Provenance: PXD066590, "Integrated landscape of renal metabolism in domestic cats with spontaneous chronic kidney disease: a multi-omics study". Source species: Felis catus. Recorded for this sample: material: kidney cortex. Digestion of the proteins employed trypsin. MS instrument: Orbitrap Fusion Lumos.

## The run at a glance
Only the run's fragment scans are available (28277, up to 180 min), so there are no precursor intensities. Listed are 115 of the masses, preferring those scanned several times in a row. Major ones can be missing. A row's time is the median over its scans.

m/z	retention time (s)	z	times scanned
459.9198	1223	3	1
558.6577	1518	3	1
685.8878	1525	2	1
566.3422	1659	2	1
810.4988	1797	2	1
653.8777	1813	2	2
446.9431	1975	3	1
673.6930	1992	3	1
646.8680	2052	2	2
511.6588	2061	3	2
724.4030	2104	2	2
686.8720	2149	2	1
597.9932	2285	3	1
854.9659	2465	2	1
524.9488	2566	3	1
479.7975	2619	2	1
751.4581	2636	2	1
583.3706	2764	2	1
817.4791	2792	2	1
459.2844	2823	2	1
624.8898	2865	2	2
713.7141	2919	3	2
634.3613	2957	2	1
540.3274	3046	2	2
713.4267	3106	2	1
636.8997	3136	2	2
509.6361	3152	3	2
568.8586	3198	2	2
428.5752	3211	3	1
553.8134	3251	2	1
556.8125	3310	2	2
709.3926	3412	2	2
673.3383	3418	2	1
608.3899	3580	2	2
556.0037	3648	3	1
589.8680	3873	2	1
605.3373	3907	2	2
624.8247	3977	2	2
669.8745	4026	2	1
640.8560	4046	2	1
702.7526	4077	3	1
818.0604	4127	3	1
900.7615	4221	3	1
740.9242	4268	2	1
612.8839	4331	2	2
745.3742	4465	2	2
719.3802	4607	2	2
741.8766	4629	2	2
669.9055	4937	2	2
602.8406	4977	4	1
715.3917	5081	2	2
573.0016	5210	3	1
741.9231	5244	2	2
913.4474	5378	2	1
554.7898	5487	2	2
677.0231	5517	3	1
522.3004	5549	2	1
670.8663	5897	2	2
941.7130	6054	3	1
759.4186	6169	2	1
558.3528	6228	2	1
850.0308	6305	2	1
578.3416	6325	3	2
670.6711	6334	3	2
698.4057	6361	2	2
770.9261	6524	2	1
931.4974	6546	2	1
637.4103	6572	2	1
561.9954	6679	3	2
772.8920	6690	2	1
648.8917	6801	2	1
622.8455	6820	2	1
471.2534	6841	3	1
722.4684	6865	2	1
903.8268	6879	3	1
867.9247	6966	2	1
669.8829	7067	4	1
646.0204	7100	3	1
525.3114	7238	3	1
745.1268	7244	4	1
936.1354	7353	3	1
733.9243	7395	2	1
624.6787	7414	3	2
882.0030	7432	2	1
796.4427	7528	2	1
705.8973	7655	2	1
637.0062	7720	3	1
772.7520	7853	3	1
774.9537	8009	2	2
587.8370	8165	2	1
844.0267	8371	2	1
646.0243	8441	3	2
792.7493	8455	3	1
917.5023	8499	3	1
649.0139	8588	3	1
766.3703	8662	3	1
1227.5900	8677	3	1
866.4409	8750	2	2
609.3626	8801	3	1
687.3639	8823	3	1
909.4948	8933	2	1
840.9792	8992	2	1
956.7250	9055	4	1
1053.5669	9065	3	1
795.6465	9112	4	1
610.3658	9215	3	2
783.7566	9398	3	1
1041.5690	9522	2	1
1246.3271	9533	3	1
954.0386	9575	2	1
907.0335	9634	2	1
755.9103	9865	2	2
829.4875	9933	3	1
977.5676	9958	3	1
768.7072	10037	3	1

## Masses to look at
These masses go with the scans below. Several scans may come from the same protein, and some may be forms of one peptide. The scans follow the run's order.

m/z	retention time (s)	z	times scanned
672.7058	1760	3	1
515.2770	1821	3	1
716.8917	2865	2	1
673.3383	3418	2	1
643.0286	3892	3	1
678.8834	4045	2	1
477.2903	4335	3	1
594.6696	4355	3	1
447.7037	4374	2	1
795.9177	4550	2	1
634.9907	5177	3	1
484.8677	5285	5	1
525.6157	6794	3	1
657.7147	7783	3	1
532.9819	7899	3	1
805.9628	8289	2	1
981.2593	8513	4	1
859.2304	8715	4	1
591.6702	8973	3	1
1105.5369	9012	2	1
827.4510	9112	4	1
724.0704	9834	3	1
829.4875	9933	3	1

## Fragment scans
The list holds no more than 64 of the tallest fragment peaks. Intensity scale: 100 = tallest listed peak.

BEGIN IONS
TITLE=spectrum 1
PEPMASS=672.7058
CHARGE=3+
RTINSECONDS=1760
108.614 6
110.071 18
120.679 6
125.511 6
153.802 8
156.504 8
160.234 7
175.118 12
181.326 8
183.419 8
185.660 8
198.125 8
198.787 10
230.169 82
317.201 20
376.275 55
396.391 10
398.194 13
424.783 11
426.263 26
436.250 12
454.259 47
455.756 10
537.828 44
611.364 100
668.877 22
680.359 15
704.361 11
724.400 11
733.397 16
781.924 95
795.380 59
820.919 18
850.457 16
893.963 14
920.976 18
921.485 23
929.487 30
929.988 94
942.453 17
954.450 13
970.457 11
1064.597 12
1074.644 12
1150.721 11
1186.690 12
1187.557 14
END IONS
Marked peaks:
ion	m/z
Imm-H	110.07
cleaved tag	230.17
b1+	317.20
y1+	376.28
b5++	398.19
y3++	424.78
a2+	426.26
b2-H2O+	436.25
b2+	454.26
y5++	537.83
y6++	611.36
y7++	668.88
b4+	680.36
y8++	733.40
y9++	781.92
b5+	795.38
b10++	820.92
y10++	850.46
b6+	942.45
y5+	1074.64
Hits:
- (tmt)-SHPEDFPEK(tmt)DK(tmt) (0.99)

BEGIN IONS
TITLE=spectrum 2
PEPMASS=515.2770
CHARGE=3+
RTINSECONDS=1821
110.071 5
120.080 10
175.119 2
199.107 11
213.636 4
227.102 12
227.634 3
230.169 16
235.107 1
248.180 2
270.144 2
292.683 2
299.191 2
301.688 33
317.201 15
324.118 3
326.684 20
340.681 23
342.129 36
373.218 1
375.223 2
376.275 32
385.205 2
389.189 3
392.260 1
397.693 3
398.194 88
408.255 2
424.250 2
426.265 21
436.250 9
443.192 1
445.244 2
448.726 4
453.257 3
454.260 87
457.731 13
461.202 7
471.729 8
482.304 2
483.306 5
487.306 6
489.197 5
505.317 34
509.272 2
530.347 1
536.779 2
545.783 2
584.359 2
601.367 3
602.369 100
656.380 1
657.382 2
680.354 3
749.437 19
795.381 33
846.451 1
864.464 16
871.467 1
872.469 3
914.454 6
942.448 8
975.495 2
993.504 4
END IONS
Relative to scan 1, the neutral mass is about 472.29 Da lighter. Recurring here: scan 1's b1+, b2+, b4+, b5+, b5++, b6+ and y1+. Shifted by that mass, divided by the ion's charge: scan 1's y5+ to 602.37 (y3+ here), y5++ to 301.69 (y3++ here), y6++ to 375.22 (y4++ here), y9++ to 545.78 (y7++ here).
Marked peaks:
ion	m/z
Imm-H	110.07
Imm-F	120.08
int(PE-CO)	199.11
int(PE)	227.10
b2++	227.63
cleaved tag	230.17
y3-H2O++	292.68
y3++	301.69
b1+	317.20
int(PED-H2O)	324.12
b4++	340.68
int(PED)	342.13
y4++	375.22
y1+	376.28
b5-H2O++	389.19
b5++	398.19
a2+	426.27
b2-H2O+	436.25
b2+	454.26
b6++	471.73
y2-H2O+	487.31
int(PEDF)	489.20
y2+	505.32
prec-H2O+++	509.27
y7-H2O++	536.78
y7++	545.78
y3-H2O+	584.36
y3+	602.37
b4+	680.35
y4+	749.44
b5+	795.38
y5-H2O+	846.45
y5+	864.46
a6+	914.45
b6+	942.45
y6-H2O+	975.50
y6+	993.50
Hits:
- (tmt)-SHPEDFPEK(tmt) (0.99)

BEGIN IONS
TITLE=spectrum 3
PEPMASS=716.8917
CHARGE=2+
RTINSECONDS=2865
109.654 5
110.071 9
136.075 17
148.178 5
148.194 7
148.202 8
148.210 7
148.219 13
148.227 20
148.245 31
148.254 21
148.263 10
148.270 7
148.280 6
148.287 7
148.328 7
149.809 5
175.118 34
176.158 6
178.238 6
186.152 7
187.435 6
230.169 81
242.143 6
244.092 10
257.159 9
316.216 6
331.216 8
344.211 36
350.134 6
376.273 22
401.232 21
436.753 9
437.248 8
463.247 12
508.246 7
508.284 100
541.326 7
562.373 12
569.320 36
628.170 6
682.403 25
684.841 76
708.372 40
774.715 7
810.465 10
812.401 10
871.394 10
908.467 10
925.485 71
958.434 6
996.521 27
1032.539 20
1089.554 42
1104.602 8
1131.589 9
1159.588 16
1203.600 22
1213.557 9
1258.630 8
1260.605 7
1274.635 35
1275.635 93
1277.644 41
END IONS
Marked peaks:
ion	m/z
Imm-Y	136.08
y1+	175.12
cleaved tag	230.17
int(QD)	244.09
y2-NH3+	257.16
a1+	316.22
b1+	344.21
int(DAY)	350.13
b2+	401.23
y3+	437.25
y4+	508.28
a4+	541.33
b4+	569.32
b5+	682.40
prec-NH3++	708.37
b6+	810.47
b7-NH3+	908.47
b7+	925.49
b8+	996.52
y9+	1032.54
y10+	1089.55
a9+	1131.59
b9+	1159.59
Hits:
- (tmt)-NGPALQDAYVR (0.99)

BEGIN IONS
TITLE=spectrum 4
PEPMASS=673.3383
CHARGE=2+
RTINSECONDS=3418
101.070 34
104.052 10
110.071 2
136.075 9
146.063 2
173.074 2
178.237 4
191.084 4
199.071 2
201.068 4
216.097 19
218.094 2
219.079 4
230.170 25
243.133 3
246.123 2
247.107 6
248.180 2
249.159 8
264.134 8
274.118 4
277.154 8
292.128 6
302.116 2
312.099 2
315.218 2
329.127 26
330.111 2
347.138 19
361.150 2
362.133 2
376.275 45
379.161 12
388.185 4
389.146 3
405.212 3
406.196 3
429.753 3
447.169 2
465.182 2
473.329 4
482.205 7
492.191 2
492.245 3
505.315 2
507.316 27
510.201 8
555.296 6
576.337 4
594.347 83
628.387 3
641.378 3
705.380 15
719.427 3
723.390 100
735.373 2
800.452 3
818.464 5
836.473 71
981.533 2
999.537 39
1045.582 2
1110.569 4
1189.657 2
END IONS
Marked peaks:
ion	m/z
Imm-Q	101.07
Imm-M	104.05
Imm-Y	136.08
a2+	191.08
b2-H2O+	201.07
int(SQ)	216.10
b2+	219.08
cleaved tag	230.17
int(LE)	243.13
int(YL-CO)	249.16
int(QY-CO)	264.13
int(YL)	277.15
int(QY)	292.13
b3-H2O+	329.13
b3-NH3+	330.11
b3+	347.14
int(SQY-H2O)	361.15
y1+	376.28
int(SQY)	379.16
int(YLE-H2O)	388.19
int(QYL)	405.21
int(YLE)	406.20
a4+	482.21
b4-H2O+	492.19
int(SQYL)	492.25
y2+	507.32
b4+	510.20
y7-H2O++	555.30
y3-H2O+	576.34
y3+	594.35
y4-H2O+	705.38
y4+	723.39
y5-H2O+	818.46
y5+	836.47
y6-H2O+	981.53
y6+	999.54
y7-NH3+	1110.57
Hits:
- MSQYLESMK(tmt) (0.99)

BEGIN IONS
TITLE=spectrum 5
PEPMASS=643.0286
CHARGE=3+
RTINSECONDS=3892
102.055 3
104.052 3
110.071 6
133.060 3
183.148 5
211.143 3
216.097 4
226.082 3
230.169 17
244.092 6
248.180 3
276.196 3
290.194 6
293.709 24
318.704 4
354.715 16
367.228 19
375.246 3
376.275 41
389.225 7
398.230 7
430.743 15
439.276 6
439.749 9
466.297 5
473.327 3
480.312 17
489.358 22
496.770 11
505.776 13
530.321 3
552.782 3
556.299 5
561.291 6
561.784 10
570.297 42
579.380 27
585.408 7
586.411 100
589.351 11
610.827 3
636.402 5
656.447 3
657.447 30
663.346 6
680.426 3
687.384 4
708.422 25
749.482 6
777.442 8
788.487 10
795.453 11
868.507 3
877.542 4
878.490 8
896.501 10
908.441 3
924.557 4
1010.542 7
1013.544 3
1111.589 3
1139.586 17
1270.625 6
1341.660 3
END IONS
Marked peaks:
ion	m/z
Imm-E	102.06
Imm-M	104.05
Imm-H	110.07
int(PL-CO)	183.15
int(PL)	211.14
int(TN)	216.10
int(NE-H2O)	226.08
cleaved tag	230.17
int(NE)	244.09
b3++	290.19
y3++	293.71
b4++	354.72
b1+	367.23
y1+	376.28
b5-H2O++	389.23
b5++	398.23
b6-H2O++	439.75
b2+	480.31
y2+	489.36
b7-H2O++	496.77
b7++	505.78
b8-H2O++	561.29
b8-NH3++	561.78
b8++	570.30
b3+	579.38
y3+	586.41
y4+	657.45
a4+	680.43
b4+	708.42
b5-H2O+	777.44
y5+	788.49
b5+	795.45
a6+	868.51
b6-H2O+	878.49
b6+	896.50
b7+	1010.54
a8+	1111.59
b8+	1139.59
b9+	1270.63
b10+	1341.66
Hits:
- (tmt)-HLVESTNEMAPLK(tmt) (0.99)

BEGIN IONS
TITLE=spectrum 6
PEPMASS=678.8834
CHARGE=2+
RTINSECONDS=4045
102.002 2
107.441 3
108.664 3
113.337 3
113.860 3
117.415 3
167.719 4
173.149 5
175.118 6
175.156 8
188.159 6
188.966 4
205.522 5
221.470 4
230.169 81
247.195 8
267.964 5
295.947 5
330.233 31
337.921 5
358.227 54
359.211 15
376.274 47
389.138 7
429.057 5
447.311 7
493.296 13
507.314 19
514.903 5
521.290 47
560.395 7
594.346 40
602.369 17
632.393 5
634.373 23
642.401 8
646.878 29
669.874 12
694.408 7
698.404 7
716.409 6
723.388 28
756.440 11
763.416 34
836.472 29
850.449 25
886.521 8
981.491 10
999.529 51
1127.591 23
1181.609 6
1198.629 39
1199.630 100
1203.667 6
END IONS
Relative to scan 4, the neutral mass is about 11.09 Da heavier. Recurring here: scan 4's y1+, y2+, y3+, y4+, y5+ and y6+. Moved by the same mass: that scan's b3+ to 358.23 (b1+ here), b4+ to 521.29 (b2+ here).
Marked peaks:
ion	m/z
cleaved tag	230.17
a1+	330.23
b1+	358.23
y1+	376.27
a2+	493.30
y2+	507.31
b2+	521.29
y3+	594.35
b3+	634.37
prec-H2O++	669.87
y4+	723.39
b4+	763.42
y5+	836.47
b5+	850.45
b6+	981.49
y6+	999.53
Hits:
- (tmt)-QYLESMK(tmt) (0.99)

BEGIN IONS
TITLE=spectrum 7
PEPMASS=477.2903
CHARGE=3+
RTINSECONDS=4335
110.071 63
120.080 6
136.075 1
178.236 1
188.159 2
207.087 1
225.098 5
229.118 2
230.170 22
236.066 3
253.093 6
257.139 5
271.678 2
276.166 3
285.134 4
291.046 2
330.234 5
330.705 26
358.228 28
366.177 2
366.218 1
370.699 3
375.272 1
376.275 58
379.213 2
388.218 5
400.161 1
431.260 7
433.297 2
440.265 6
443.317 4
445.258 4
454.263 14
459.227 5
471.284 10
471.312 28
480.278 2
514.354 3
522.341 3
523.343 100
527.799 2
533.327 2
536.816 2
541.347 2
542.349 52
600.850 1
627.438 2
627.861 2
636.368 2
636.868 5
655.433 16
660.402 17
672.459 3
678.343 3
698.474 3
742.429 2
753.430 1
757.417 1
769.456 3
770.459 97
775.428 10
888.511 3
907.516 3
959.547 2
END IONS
Marked peaks:
ion	m/z
Imm-H	110.07
Imm-F	120.08
int(DH-CO)	225.10
int(LD)	229.12
cleaved tag	230.17
int(DH)	253.09
int(HF-CO)	257.14
int(HF)	285.13
a1+	330.23
y3++	330.71
b1+	358.23
int(LDH)	366.18
y1+	376.28
y4-H2O++	379.21
y4++	388.22
int(DHF)	400.16
a2+	443.32
b6-H2O++	445.26
b6++	454.26
prec-H2O+++	471.28
b2+	471.31
y6++	480.28
a3+	514.35
y2+	523.34
b7++	527.80
y7++	536.82
b3+	542.35
a4+	627.44
b4+	655.43
y3+	660.40
b5-NH3+	753.43
y4-H2O+	757.42
b5+	770.46
y4+	775.43
y5+	888.51
b6+	907.52
y6+	959.55
Hits:
- (tmt)-QLALDHFK(tmt) (0.99)

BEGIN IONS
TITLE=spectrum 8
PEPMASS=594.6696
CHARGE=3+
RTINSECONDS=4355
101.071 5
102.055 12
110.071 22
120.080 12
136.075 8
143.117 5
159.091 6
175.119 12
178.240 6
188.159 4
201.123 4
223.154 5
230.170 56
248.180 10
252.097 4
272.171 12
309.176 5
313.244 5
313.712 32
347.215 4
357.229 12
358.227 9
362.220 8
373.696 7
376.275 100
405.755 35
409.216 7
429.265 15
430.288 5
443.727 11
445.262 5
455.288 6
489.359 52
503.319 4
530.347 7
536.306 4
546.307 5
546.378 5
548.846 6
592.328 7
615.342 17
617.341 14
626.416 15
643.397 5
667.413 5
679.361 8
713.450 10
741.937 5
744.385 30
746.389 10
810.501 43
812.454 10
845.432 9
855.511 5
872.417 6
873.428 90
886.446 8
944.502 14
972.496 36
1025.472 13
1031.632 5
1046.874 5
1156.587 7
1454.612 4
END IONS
Marked peaks:
ion	m/z
Imm-Q	101.07
Imm-E	102.06
Imm-H	110.07
Imm-W	159.09
cleaved tag	230.17
y3++	313.71
y4++	357.23
b1+	358.23
y1+	376.28
y5++	405.76
b2+	429.27
y6++	455.29
y2+	489.36
b3+	615.34
y3+	626.42
y4+	713.45
b4+	744.39
y5+	810.50
a5+	845.43
b5+	873.43
a6+	944.50
b6+	972.50
b8+	1156.59
Hits:
- (tmt)-QAWEEVPSHIK(tmt) (0.99)

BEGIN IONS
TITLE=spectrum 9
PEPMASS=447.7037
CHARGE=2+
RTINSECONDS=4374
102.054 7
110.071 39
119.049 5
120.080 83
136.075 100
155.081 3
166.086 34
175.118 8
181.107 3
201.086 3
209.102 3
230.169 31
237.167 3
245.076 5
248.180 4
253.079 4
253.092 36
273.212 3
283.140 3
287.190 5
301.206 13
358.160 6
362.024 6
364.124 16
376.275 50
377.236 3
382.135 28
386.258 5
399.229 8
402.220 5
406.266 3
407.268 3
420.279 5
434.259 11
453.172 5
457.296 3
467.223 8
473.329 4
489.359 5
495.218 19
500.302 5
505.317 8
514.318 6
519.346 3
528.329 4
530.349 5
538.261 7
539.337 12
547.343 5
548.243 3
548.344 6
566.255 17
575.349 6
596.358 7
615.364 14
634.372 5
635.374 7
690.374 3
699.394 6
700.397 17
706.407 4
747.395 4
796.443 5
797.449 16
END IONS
Marked peaks: nothing assigned
Hits: unassigned

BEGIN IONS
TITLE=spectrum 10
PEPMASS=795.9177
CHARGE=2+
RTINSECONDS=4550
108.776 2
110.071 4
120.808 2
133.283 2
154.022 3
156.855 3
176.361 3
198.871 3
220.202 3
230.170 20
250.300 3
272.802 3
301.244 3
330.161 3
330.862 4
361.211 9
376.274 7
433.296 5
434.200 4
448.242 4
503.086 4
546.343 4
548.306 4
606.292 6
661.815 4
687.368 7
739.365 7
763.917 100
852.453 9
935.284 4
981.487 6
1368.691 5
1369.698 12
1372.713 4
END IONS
Marked peaks:
ion	m/z
cleaved tag	230.17
b1+	361.21
y1+	376.27
b2+	448.24
y3-CH4SO+	546.34
a3+	548.31
b4+	739.37
prec-CH4SO++	763.92
b5+	852.45
b6+	981.49
Hits:
- (tmt)-MSQYLESM(ox)K(tmt) (0.99)

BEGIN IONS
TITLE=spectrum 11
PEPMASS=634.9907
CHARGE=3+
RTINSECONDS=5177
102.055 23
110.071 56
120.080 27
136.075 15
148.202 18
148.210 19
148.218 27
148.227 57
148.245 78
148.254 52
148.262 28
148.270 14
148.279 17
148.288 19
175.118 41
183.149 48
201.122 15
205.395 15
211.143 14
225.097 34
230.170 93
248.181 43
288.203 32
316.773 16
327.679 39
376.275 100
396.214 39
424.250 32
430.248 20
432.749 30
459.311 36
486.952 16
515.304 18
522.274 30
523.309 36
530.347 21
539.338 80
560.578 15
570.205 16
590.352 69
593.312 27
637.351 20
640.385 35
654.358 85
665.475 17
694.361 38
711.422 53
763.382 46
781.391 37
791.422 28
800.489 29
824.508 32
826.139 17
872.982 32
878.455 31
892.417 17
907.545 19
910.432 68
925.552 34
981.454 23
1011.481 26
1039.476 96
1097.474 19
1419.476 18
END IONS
Marked peaks:
ion	m/z
Imm-E	102.06
Imm-Y	136.08
cleaved tag	230.17
y3++	327.68
y1+	376.28
y5++	432.75
y2-CH4SO+	459.31
b2+	522.27
y2+	523.31
y3-CH4SO+	590.35
b3+	593.31
y3+	654.36
b4+	694.36
b5-H2O+	763.38
b5+	781.39
y5-CH4SO+	800.49
b6-H2O+	892.42
b6+	910.43
a7+	1011.48
b7+	1039.48
Hits:
- (tmt)-YEATSEEPIMM(ox)K(tmt) (0.98)

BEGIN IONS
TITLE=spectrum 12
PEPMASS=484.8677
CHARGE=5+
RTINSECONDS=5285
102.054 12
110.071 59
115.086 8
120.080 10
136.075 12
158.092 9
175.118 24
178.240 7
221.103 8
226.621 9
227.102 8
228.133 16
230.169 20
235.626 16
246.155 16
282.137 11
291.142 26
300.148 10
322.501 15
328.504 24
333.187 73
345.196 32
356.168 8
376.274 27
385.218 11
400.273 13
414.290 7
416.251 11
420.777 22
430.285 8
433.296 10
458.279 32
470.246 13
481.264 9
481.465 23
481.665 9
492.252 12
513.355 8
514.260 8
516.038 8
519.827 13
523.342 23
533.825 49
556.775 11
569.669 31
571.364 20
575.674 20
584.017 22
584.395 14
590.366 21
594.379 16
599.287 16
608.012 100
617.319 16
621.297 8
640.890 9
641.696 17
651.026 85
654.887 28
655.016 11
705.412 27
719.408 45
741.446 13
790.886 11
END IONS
Marked peaks:
ion	m/z
Imm-E	102.05
Imm-H	110.07
y1-NH3+	158.09
y1+	175.12
y4-H2O++	226.62
int(PE)	227.10
cleaved tag	230.17
y4++	235.63
y2+	246.16
y5-H2O++	291.14
y5++	300.15
y8+++	328.50
y3+	333.19
b1+	345.20
int(LRN(deam))	385.22
b5++	420.78
a2+	430.29
b2+	458.28
y4+	470.25
prec-H2O^5	481.26
prec-NH3^5	481.47
prec-NH3^5 isotope	481.67
y8++	492.25
int(ELRN(deam))	514.26
b7++	533.83
y9++	556.78
b12+++	569.67
b3+	571.36
b8++	590.37
y5+	599.29
b13+++	608.01
y15+++	617.32
y10++	621.30
b14+++	651.03
b9++	654.89
y16+++	655.02
b10++	719.41
y13++	790.89
Hits:
- (tmt)-DILLRPELEELRN(deam)EHSAR (0.70)
- (tmt)-DILLRPELEELR(cit)NEHSAR (0.30)

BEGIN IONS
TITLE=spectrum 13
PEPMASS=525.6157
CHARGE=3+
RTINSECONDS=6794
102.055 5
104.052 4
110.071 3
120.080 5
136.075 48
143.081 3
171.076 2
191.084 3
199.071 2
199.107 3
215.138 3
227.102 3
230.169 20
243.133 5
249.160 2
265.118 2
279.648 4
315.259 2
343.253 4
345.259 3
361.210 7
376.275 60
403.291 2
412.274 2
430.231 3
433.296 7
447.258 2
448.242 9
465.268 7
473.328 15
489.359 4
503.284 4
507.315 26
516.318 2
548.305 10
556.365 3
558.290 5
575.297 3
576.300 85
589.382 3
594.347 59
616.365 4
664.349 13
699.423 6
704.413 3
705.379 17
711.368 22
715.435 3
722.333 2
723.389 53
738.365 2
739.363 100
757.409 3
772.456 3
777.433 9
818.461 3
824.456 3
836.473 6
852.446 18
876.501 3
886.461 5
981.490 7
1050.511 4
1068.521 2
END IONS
Against scan 4, the neutral mass is about 229.16 Da heavier. Recurring here: scan 4's y1+, y2+, y3+, y4+ and y5+. Shifted by that mass: scan 4's b2+ to 448.24, b3+ to 576.30, b4+ to 739.36.
Marked peaks:
ion	m/z
Imm-E	102.06
Imm-M	104.05
Imm-Y	136.08
int(LE-CO)	215.14
cleaved tag	230.17
int(LE)	243.13
b1+	361.21
y1+	376.28
b2-H2O+	430.23
b2+	448.24
y2+	507.32
a3+	548.31
b3-H2O+	558.29
b3+	576.30
y3+	594.35
y4-H2O+	705.38
a4+	711.37
b4-NH3+	722.33
y4+	723.39
b4+	739.36
y5-H2O+	818.46
a5+	824.46
y5+	836.47
b5+	852.45
b6+	981.49
b7-H2O+	1050.51
b7+	1068.52
Hits:
- (tmt)-MSQYLESMK(tmt) (0.99)

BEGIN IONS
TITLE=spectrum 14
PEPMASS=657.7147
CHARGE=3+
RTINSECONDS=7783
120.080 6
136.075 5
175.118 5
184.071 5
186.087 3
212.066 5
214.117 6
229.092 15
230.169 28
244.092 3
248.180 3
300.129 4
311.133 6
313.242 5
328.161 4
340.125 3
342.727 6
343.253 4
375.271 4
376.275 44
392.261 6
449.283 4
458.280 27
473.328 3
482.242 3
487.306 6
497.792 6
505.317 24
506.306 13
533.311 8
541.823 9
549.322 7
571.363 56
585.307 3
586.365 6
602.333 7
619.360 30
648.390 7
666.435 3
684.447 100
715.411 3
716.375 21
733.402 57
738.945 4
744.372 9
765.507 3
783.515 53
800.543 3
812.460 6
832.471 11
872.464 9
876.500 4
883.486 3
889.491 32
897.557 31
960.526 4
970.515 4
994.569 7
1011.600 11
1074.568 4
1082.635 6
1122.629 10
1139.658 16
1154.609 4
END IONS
Marked peaks:
ion	m/z
int(NA)	186.09
int(VN)	214.12
int(NN)	229.09
cleaved tag	230.17
int(NE)	244.09
int(NNA)	300.13
int(VNN)	328.16
b1+	343.25
y1+	376.28
b2+	458.28
y2-H2O+	487.31
y2+	505.32
b3+	571.36
y3-NH3+	602.33
y3+	619.36
b4-H2O+	666.44
b4+	684.45
y4-NH3+	716.38
y4+	733.40
b5-H2O+	765.51
b5+	783.52
y5+	832.47
y6-NH3+	872.46
y6+	889.49
b6+	897.56
y7+	960.53
b7-NH3+	994.57
b7+	1011.60
y8+	1074.57
b8+	1082.64
b9-NH3+	1122.63
b9+	1139.66
Hits:
- (tmt)-LDILVNNAGVNNEK(tmt) (0.99)

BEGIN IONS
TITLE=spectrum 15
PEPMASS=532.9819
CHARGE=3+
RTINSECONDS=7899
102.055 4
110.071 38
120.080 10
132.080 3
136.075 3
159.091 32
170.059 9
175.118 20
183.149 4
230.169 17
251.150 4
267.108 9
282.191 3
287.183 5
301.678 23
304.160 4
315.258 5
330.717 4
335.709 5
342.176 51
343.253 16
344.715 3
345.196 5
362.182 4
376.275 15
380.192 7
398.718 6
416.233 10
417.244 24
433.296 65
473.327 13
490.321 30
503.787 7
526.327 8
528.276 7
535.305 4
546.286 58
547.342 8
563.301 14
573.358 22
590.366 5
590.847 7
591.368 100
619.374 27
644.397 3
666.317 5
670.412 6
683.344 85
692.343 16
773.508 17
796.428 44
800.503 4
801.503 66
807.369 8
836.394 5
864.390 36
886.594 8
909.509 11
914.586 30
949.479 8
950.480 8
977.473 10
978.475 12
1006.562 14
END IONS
Marked peaks:
ion	m/z
Imm-E	102.06
Imm-H	110.07
Imm-F	120.08
y1+	175.12
cleaved tag	230.17
int(LH)	251.15
int(HE)	267.11
y2+	304.16
a1+	315.26
y5++	342.18
b1+	343.25
int(LHE-H2O)	362.18
int(LHE)	380.19
y6++	398.72
y3+	417.24
b2+	490.32
y8++	503.79
b7++	526.33
y4-H2O+	528.28
y4+	546.29
b3-H2O+	573.36
b8++	590.85
b3+	591.37
y5-NH3+	666.32
b4-H2O+	670.41
y5+	683.34
a5+	773.51
y6+	796.43
b5+	801.50
a6+	886.59
y7+	909.51
b6+	914.59
y8+	1006.56
Hits:
- (tmt)-IFTPLLHEIER (0.99)

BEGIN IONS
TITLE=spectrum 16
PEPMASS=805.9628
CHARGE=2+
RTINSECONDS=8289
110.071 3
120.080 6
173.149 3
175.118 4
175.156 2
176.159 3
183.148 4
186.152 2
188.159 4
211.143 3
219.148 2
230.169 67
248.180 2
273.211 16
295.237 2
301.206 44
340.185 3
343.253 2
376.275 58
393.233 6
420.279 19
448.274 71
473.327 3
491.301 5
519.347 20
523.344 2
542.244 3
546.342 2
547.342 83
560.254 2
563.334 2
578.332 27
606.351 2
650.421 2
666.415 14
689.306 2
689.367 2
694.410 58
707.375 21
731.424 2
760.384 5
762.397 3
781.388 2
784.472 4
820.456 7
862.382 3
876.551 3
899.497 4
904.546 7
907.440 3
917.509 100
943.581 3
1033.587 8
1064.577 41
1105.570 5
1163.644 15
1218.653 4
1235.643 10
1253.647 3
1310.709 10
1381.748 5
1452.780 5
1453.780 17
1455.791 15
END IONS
Marked peaks:
ion	m/z
Imm-F	120.08
int(PI-CO)	183.15
int(PI)	211.14
cleaved tag	230.17
a1+	273.21
b1+	301.21
int(PIE)	340.19
y1+	376.28
a2+	420.28
b2+	448.27
y2+	491.30
a3+	519.35
int(PIESD)	542.24
b3+	547.34
y3+	578.33
a4+	666.42
y4-H2O+	689.37
b4+	694.41
y4+	707.38
y5+	820.46
a6+	876.55
y6-H2O+	899.50
b6+	904.55
y6+	917.51
b7+	1033.59
y7+	1064.58
y8+	1163.64
b9+	1235.64
y9+	1310.71
Hits:
- (tmt)-AFVFPIESDK(tmt) (0.99)

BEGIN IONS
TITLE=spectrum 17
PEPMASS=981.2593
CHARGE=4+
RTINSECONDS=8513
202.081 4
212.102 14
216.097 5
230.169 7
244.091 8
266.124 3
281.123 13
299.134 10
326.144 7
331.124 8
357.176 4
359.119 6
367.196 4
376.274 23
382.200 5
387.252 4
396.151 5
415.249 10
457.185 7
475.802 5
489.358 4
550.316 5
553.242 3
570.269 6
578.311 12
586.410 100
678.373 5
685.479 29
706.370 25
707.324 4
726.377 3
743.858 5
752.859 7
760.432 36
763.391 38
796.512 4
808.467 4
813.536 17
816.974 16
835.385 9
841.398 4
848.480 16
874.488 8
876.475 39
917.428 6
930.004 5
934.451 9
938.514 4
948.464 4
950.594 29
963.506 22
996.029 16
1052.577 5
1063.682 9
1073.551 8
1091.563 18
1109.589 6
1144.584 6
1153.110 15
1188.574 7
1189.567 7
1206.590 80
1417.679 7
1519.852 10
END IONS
Marked peaks:
ion	m/z
int(NS)	202.08
int(PN)	212.10
int(SQ)	216.10
cleaved tag	230.17
int(QD)	244.09
int(HQ)	266.12
int(PNS-H2O)	281.12
int(PNS)	299.13
int(PNN)	326.14
int(SQD)	331.12
int(LDQ)	357.18
int(DQD)	359.12
y1+	376.27
a2+	387.25
b2+	415.25
int(PNNM)	457.19
y6++	475.80
y2+	489.36
a3+	550.32
int(PNNMI)	570.27
b3+	578.31
y3+	586.41
a4+	678.37
y4+	685.48
b4+	706.37
int(PNNMIH)	707.32
y11++	760.43
b5+	763.39
y5-NH3+	796.51
y12-NH3++	808.47
y5+	813.54
y12++	816.97
a6+	848.48
y13++	874.49
b6+	876.48
y14-NH3++	930.00
y14++	938.51
y6+	950.59
b7+	963.51
y15++	996.03
y16++	1052.58
y7+	1063.68
b8-H2O+	1073.55
b8+	1091.56
y17++	1109.59
y18-NH3++	1144.58
y18++	1153.11
b9-H2O+	1188.57
b9-NH3+	1189.57
b9+	1206.59
b11+	1417.68
y11+	1519.85
Hits:
- (tmt)-GQYQGLSQDPNSLSNLDQDLPNNMIHQVPIK(tmt) (0.99)

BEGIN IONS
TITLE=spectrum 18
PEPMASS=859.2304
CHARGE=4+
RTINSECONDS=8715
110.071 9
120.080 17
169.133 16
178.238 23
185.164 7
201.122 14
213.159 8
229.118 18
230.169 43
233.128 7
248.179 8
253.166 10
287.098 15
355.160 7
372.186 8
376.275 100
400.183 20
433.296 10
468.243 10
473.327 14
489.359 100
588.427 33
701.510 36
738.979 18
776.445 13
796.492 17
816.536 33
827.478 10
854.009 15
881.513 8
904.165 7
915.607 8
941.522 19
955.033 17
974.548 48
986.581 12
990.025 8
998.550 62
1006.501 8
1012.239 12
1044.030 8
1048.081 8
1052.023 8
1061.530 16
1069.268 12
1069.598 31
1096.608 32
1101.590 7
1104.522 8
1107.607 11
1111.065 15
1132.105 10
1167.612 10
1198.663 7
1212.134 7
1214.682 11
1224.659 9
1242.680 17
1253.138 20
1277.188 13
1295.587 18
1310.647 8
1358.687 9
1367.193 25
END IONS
Marked peaks:
ion	m/z
Imm-F	120.08
int(LV-CO)	185.16
a2+	201.12
int(LV)	213.16
b2+	229.12
cleaved tag	230.17
int(DGN)	287.10
a4+	372.19
y1+	376.28
b4+	400.18
y2+	489.36
y3+	588.43
y4+	701.51
y9++	738.98
y10++	796.49
y5+	816.54
y11++	854.01
b8+	881.51
y6+	915.61
y21+++	941.52
y13++	955.03
y22+++	974.55
y14++	998.55
y23+++	1012.24
y15++	1048.08
y25+++	1069.27
y25+++ isotope	1069.60
y16++	1096.61
y26+++	1107.61
a11+	1214.68
b11-H2O+	1224.66
b11+	1242.68
y19++	1277.19
b23-NH3++	1358.69
b23++	1367.19
Hits:
- IDGNLVIRPYTPVSSDDDK(tmt)GFVDLVIK(tmt) (0.99)

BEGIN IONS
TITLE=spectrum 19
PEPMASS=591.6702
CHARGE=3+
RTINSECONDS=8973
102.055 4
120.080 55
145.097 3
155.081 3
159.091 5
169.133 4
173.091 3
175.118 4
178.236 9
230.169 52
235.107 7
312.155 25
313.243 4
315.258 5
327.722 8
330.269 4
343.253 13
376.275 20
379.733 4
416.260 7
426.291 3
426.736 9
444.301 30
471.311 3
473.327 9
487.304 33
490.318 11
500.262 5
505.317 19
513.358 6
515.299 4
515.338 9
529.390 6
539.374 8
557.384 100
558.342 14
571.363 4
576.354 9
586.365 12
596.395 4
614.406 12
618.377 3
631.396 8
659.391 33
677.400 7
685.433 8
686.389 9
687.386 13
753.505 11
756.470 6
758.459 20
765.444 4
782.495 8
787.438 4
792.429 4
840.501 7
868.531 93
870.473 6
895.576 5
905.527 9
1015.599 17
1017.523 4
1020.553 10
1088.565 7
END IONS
Marked peaks:
ion	m/z
Imm-E	102.06
y1+	175.12
cleaved tag	230.17
a1+	315.26
b1+	343.25
y4+	416.26
b3+	571.36
y6+	586.37
y7+	685.43
b4+	686.39
y8+	756.47
b5+	787.44
b6-H2O+	870.47
b7+	1017.52
b8+	1088.57
Hits:
- (tmt)-LDLDTTEAVVAGIAR (0.90)

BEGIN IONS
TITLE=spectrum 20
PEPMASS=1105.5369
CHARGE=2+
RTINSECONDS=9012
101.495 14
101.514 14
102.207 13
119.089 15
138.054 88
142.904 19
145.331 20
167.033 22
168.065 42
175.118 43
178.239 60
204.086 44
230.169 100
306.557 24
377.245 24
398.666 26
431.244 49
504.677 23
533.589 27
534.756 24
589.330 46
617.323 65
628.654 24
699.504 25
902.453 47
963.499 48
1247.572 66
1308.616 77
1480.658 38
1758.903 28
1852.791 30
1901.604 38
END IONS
Marked peaks:
ion	m/z
y1+	175.12
cleaved tag	230.17
b2+	431.24
a3+	589.33
b3+	617.32
b6+	902.45
y8+	963.50
b9+	1247.57
y11+	1308.62
y13+	1480.66
Hits:
- (tmt)-SNWLGDSEEPLTGFSWR (0.90)

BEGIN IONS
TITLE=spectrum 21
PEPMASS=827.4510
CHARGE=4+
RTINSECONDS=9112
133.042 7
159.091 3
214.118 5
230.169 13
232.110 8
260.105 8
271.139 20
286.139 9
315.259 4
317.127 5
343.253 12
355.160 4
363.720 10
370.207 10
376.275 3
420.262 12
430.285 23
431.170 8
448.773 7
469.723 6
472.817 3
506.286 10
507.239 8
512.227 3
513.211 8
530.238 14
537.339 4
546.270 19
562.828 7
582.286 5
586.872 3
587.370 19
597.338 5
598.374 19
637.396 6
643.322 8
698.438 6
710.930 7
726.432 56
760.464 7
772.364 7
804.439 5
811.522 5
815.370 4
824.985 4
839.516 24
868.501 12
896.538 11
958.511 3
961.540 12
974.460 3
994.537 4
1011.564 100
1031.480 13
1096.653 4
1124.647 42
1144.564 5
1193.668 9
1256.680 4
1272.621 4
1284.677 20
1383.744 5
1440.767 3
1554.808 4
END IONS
Marked peaks:
ion	m/z
Imm-W	159.09
cleaved tag	230.17
y1+	376.28
y5++	472.82
y6++	537.34
b4+	546.27
y7++	586.87
y4+	587.37
y8++	637.40
b5+	643.32
y9++	710.93
y10++	760.46
b6+	772.36
y11++	824.99
y12++	868.50
y13++	961.54
b8+	974.46
b9+	1031.48
b10+	1144.56
b11+	1272.62
Hits:
- (tmt)-GGSDPETTGIQIWSEVFTVEK(tmt)PGGK(tmt) (0.99)

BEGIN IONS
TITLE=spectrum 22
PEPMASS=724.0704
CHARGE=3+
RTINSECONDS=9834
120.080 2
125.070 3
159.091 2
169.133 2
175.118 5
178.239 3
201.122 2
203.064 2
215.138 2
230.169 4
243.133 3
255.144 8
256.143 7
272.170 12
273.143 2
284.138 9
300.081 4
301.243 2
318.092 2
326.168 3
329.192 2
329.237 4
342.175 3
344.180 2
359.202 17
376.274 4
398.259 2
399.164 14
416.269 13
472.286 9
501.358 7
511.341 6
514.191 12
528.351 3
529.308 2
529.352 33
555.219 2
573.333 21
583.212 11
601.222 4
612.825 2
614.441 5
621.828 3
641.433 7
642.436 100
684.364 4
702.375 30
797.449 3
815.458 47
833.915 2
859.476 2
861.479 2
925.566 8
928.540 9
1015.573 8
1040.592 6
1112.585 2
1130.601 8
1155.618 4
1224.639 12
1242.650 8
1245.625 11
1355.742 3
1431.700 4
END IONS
Marked peaks:
ion	m/z
Imm-W	159.09
y1+	175.12
int(SI)	201.12
int(DS)	203.06
int(TL)	215.14
cleaved tag	230.17
int(LE)	243.13
y2-NH3+	255.14
int(PW-CO)	256.14
y2+	272.17
int(PW)	284.14
int(DDS-H2O)	300.08
a1+	301.24
int(DDS)	318.09
int(LET-H2O)	326.17
b1+	329.24
y3-NH3+	342.18
int(LET)	344.18
y3+	359.20
b2-H2O+	398.26
int(PWD)	399.16
b2+	416.27
y4+	472.29
a3+	501.36
b3-H2O+	511.34
int(PWDD)	514.19
b3+	529.35
y5+	573.33
int(PWDDS)	601.22
a4+	614.44
b4+	642.44
y6-H2O+	684.36
y6+	702.38
y7-H2O+	797.45
y7+	815.46
b6+	925.57
y8+	928.54
y9+	1015.57
b7+	1040.59
y10-H2O+	1112.59
y10+	1130.60
b8+	1155.62
b9-H2O+	1224.64
b9+	1242.65
y11+	1245.63
b10+	1355.74
y12+	1431.70
Hits:
- (tmt)-VSILPWDDSILETLSPR (0.99)

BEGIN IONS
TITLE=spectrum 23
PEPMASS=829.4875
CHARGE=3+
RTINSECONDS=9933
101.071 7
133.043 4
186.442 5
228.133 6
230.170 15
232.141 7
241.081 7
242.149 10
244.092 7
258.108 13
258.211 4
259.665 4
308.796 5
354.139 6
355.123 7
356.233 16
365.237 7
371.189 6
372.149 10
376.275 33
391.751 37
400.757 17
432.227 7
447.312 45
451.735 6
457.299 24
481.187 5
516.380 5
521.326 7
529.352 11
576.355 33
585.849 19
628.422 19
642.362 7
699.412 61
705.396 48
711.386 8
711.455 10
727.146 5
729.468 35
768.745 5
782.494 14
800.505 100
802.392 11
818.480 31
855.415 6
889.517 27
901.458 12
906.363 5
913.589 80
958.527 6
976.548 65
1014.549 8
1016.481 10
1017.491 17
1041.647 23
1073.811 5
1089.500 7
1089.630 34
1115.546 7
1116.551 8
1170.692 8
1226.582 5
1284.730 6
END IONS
Marked peaks:
ion	m/z
Imm-Q	101.07
int(NL)	228.13
cleaved tag	230.17
int(IQ)	242.15
int(EN)	244.09
int(QE)	258.11
int(QEN-H2O)	354.14
int(IQE)	371.19
int(QEN)	372.15
y1+	376.28
y2+	447.31
b3+	529.35
y3+	576.36
b4+	628.42
y4+	705.40
b5-H2O+	711.46
b5+	729.47
b6-H2O+	782.49
b6+	800.51
y5+	818.48
y6+	889.52
b7+	913.59
y7+	976.55
y17-NH3++	1014.55
b8+	1041.65
y8+	1089.63
b9+	1170.69
b10+	1284.73
Hits:
- (tmt)-VLSVTAIQENLISALEEAK(tmt) (0.99)
Probable second peptide in the scan: (tmt)-SDPLC(cam)VLLQDVGGGNWAELGR/3 at m/z 829.10, with y2+ 232.14, b2+ 432.23, b4+ 642.36, b5+ 802.39, b6+ 901.46, y10+ 1016.48

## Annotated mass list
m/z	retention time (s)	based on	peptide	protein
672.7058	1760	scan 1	(tmt)-SHPEDFPEK(tmt)DK(tmt)	NADH dehydrogenase [ubiquinone] 1 subunit C2 (A0ABI7WQY8)
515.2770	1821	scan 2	(tmt)-SHPEDFPEK(tmt)	NADH dehydrogenase [ubiquinone] 1 subunit C2 (A0ABI7WQY8)
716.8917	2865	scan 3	(tmt)-NGPALQDAYVR	Drebrin like (A0ABI7X5Z9)
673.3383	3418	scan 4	MSQYLESMK(tmt)	CYB5R3
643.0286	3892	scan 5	(tmt)-HLVESTNEMAPLK(tmt)	UGGT1
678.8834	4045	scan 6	(tmt)-QYLESMK(tmt)	CYB5R3
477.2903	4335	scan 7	(tmt)-QLALDHFK(tmt)	ATL3
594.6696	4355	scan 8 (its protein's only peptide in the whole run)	(tmt)-QAWEEVPSHIK(tmt)	HSD17B6 (rests on one peptide)
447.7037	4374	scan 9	unassigned	-
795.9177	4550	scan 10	(tmt)-MSQYLESM(ox)K(tmt)	CYB5R3
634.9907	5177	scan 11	(tmt)-YEATSEEPIMM(ox)K(tmt)	PTER
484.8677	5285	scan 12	(tmt)-DILLRPELEELRN(deam)EHSAR (site uncertain)	CYB5R3
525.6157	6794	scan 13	(tmt)-MSQYLESMK(tmt)	CYB5R3
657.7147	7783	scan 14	(tmt)-LDILVNNAGVNNEK(tmt)	HIBADH
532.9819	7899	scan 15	(tmt)-IFTPLLHEIER	G6PD
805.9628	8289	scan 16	(tmt)-AFVFPIESDK(tmt)	CRP
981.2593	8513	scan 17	(tmt)-GQYQGLSQDPNSLSNLDQDLPNNMIHQVPIK(tmt)	UGGT1
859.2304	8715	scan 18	IDGNLVIRPYTPVSSDDDK(tmt)GFVDLVIK(tmt)	CYB5R3
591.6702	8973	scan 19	(tmt)-LDLDTTEAVVAGIAR	GART
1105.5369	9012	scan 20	(tmt)-SNWLGDSEEPLTGFSWR	ATL3
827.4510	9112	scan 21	(tmt)-GGSDPETTGIQIWSEVFTVEK(tmt)PGGK(tmt)	ATL3
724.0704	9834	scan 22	(tmt)-VSILPWDDSILETLSPR	MMP23B
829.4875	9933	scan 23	(tmt)-VLSVTAIQENLISALEEAK(tmt)	GART

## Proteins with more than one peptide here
- Scans 1 and 2: 2 peptides of NADH dehydrogenase [ubiquinone] 1 subunit C2 (A0ABI7WQY8). These scans cover residues 85-95 of its 112 residues.
- Scans 4, 6, 10, 12, 13 and 18: 4 peptides of NADH-cytochrome b5 reductase (CYB5R3, A0A1W7GKK0). These scans cover residues 62-88, 104-112 and 192-209 of its 278 residues.
- Scans 5 and 17: 2 peptides of UDP-glucose glycoprotein glucosyltransferase 1 (UGGT1, A0ABI7YAP5). These scans cover residues 307-319 and 1437-1467 of its 1556 residues.
- Scans 7, 20 and 21: 3 peptides of GB1/RHD3-type G domain-containing protein (ATL3, A0ABI8AGF4). These scans cover residues 75-116 and 374-381 of its 523 residues.
- Scans 19 and 23: 2 peptides of Trifunctional purine biosynthetic protein adenosine-3 (GART, A0ABI7YY15). These scans cover residues 386-404 and 543-557 of its 1009 residues.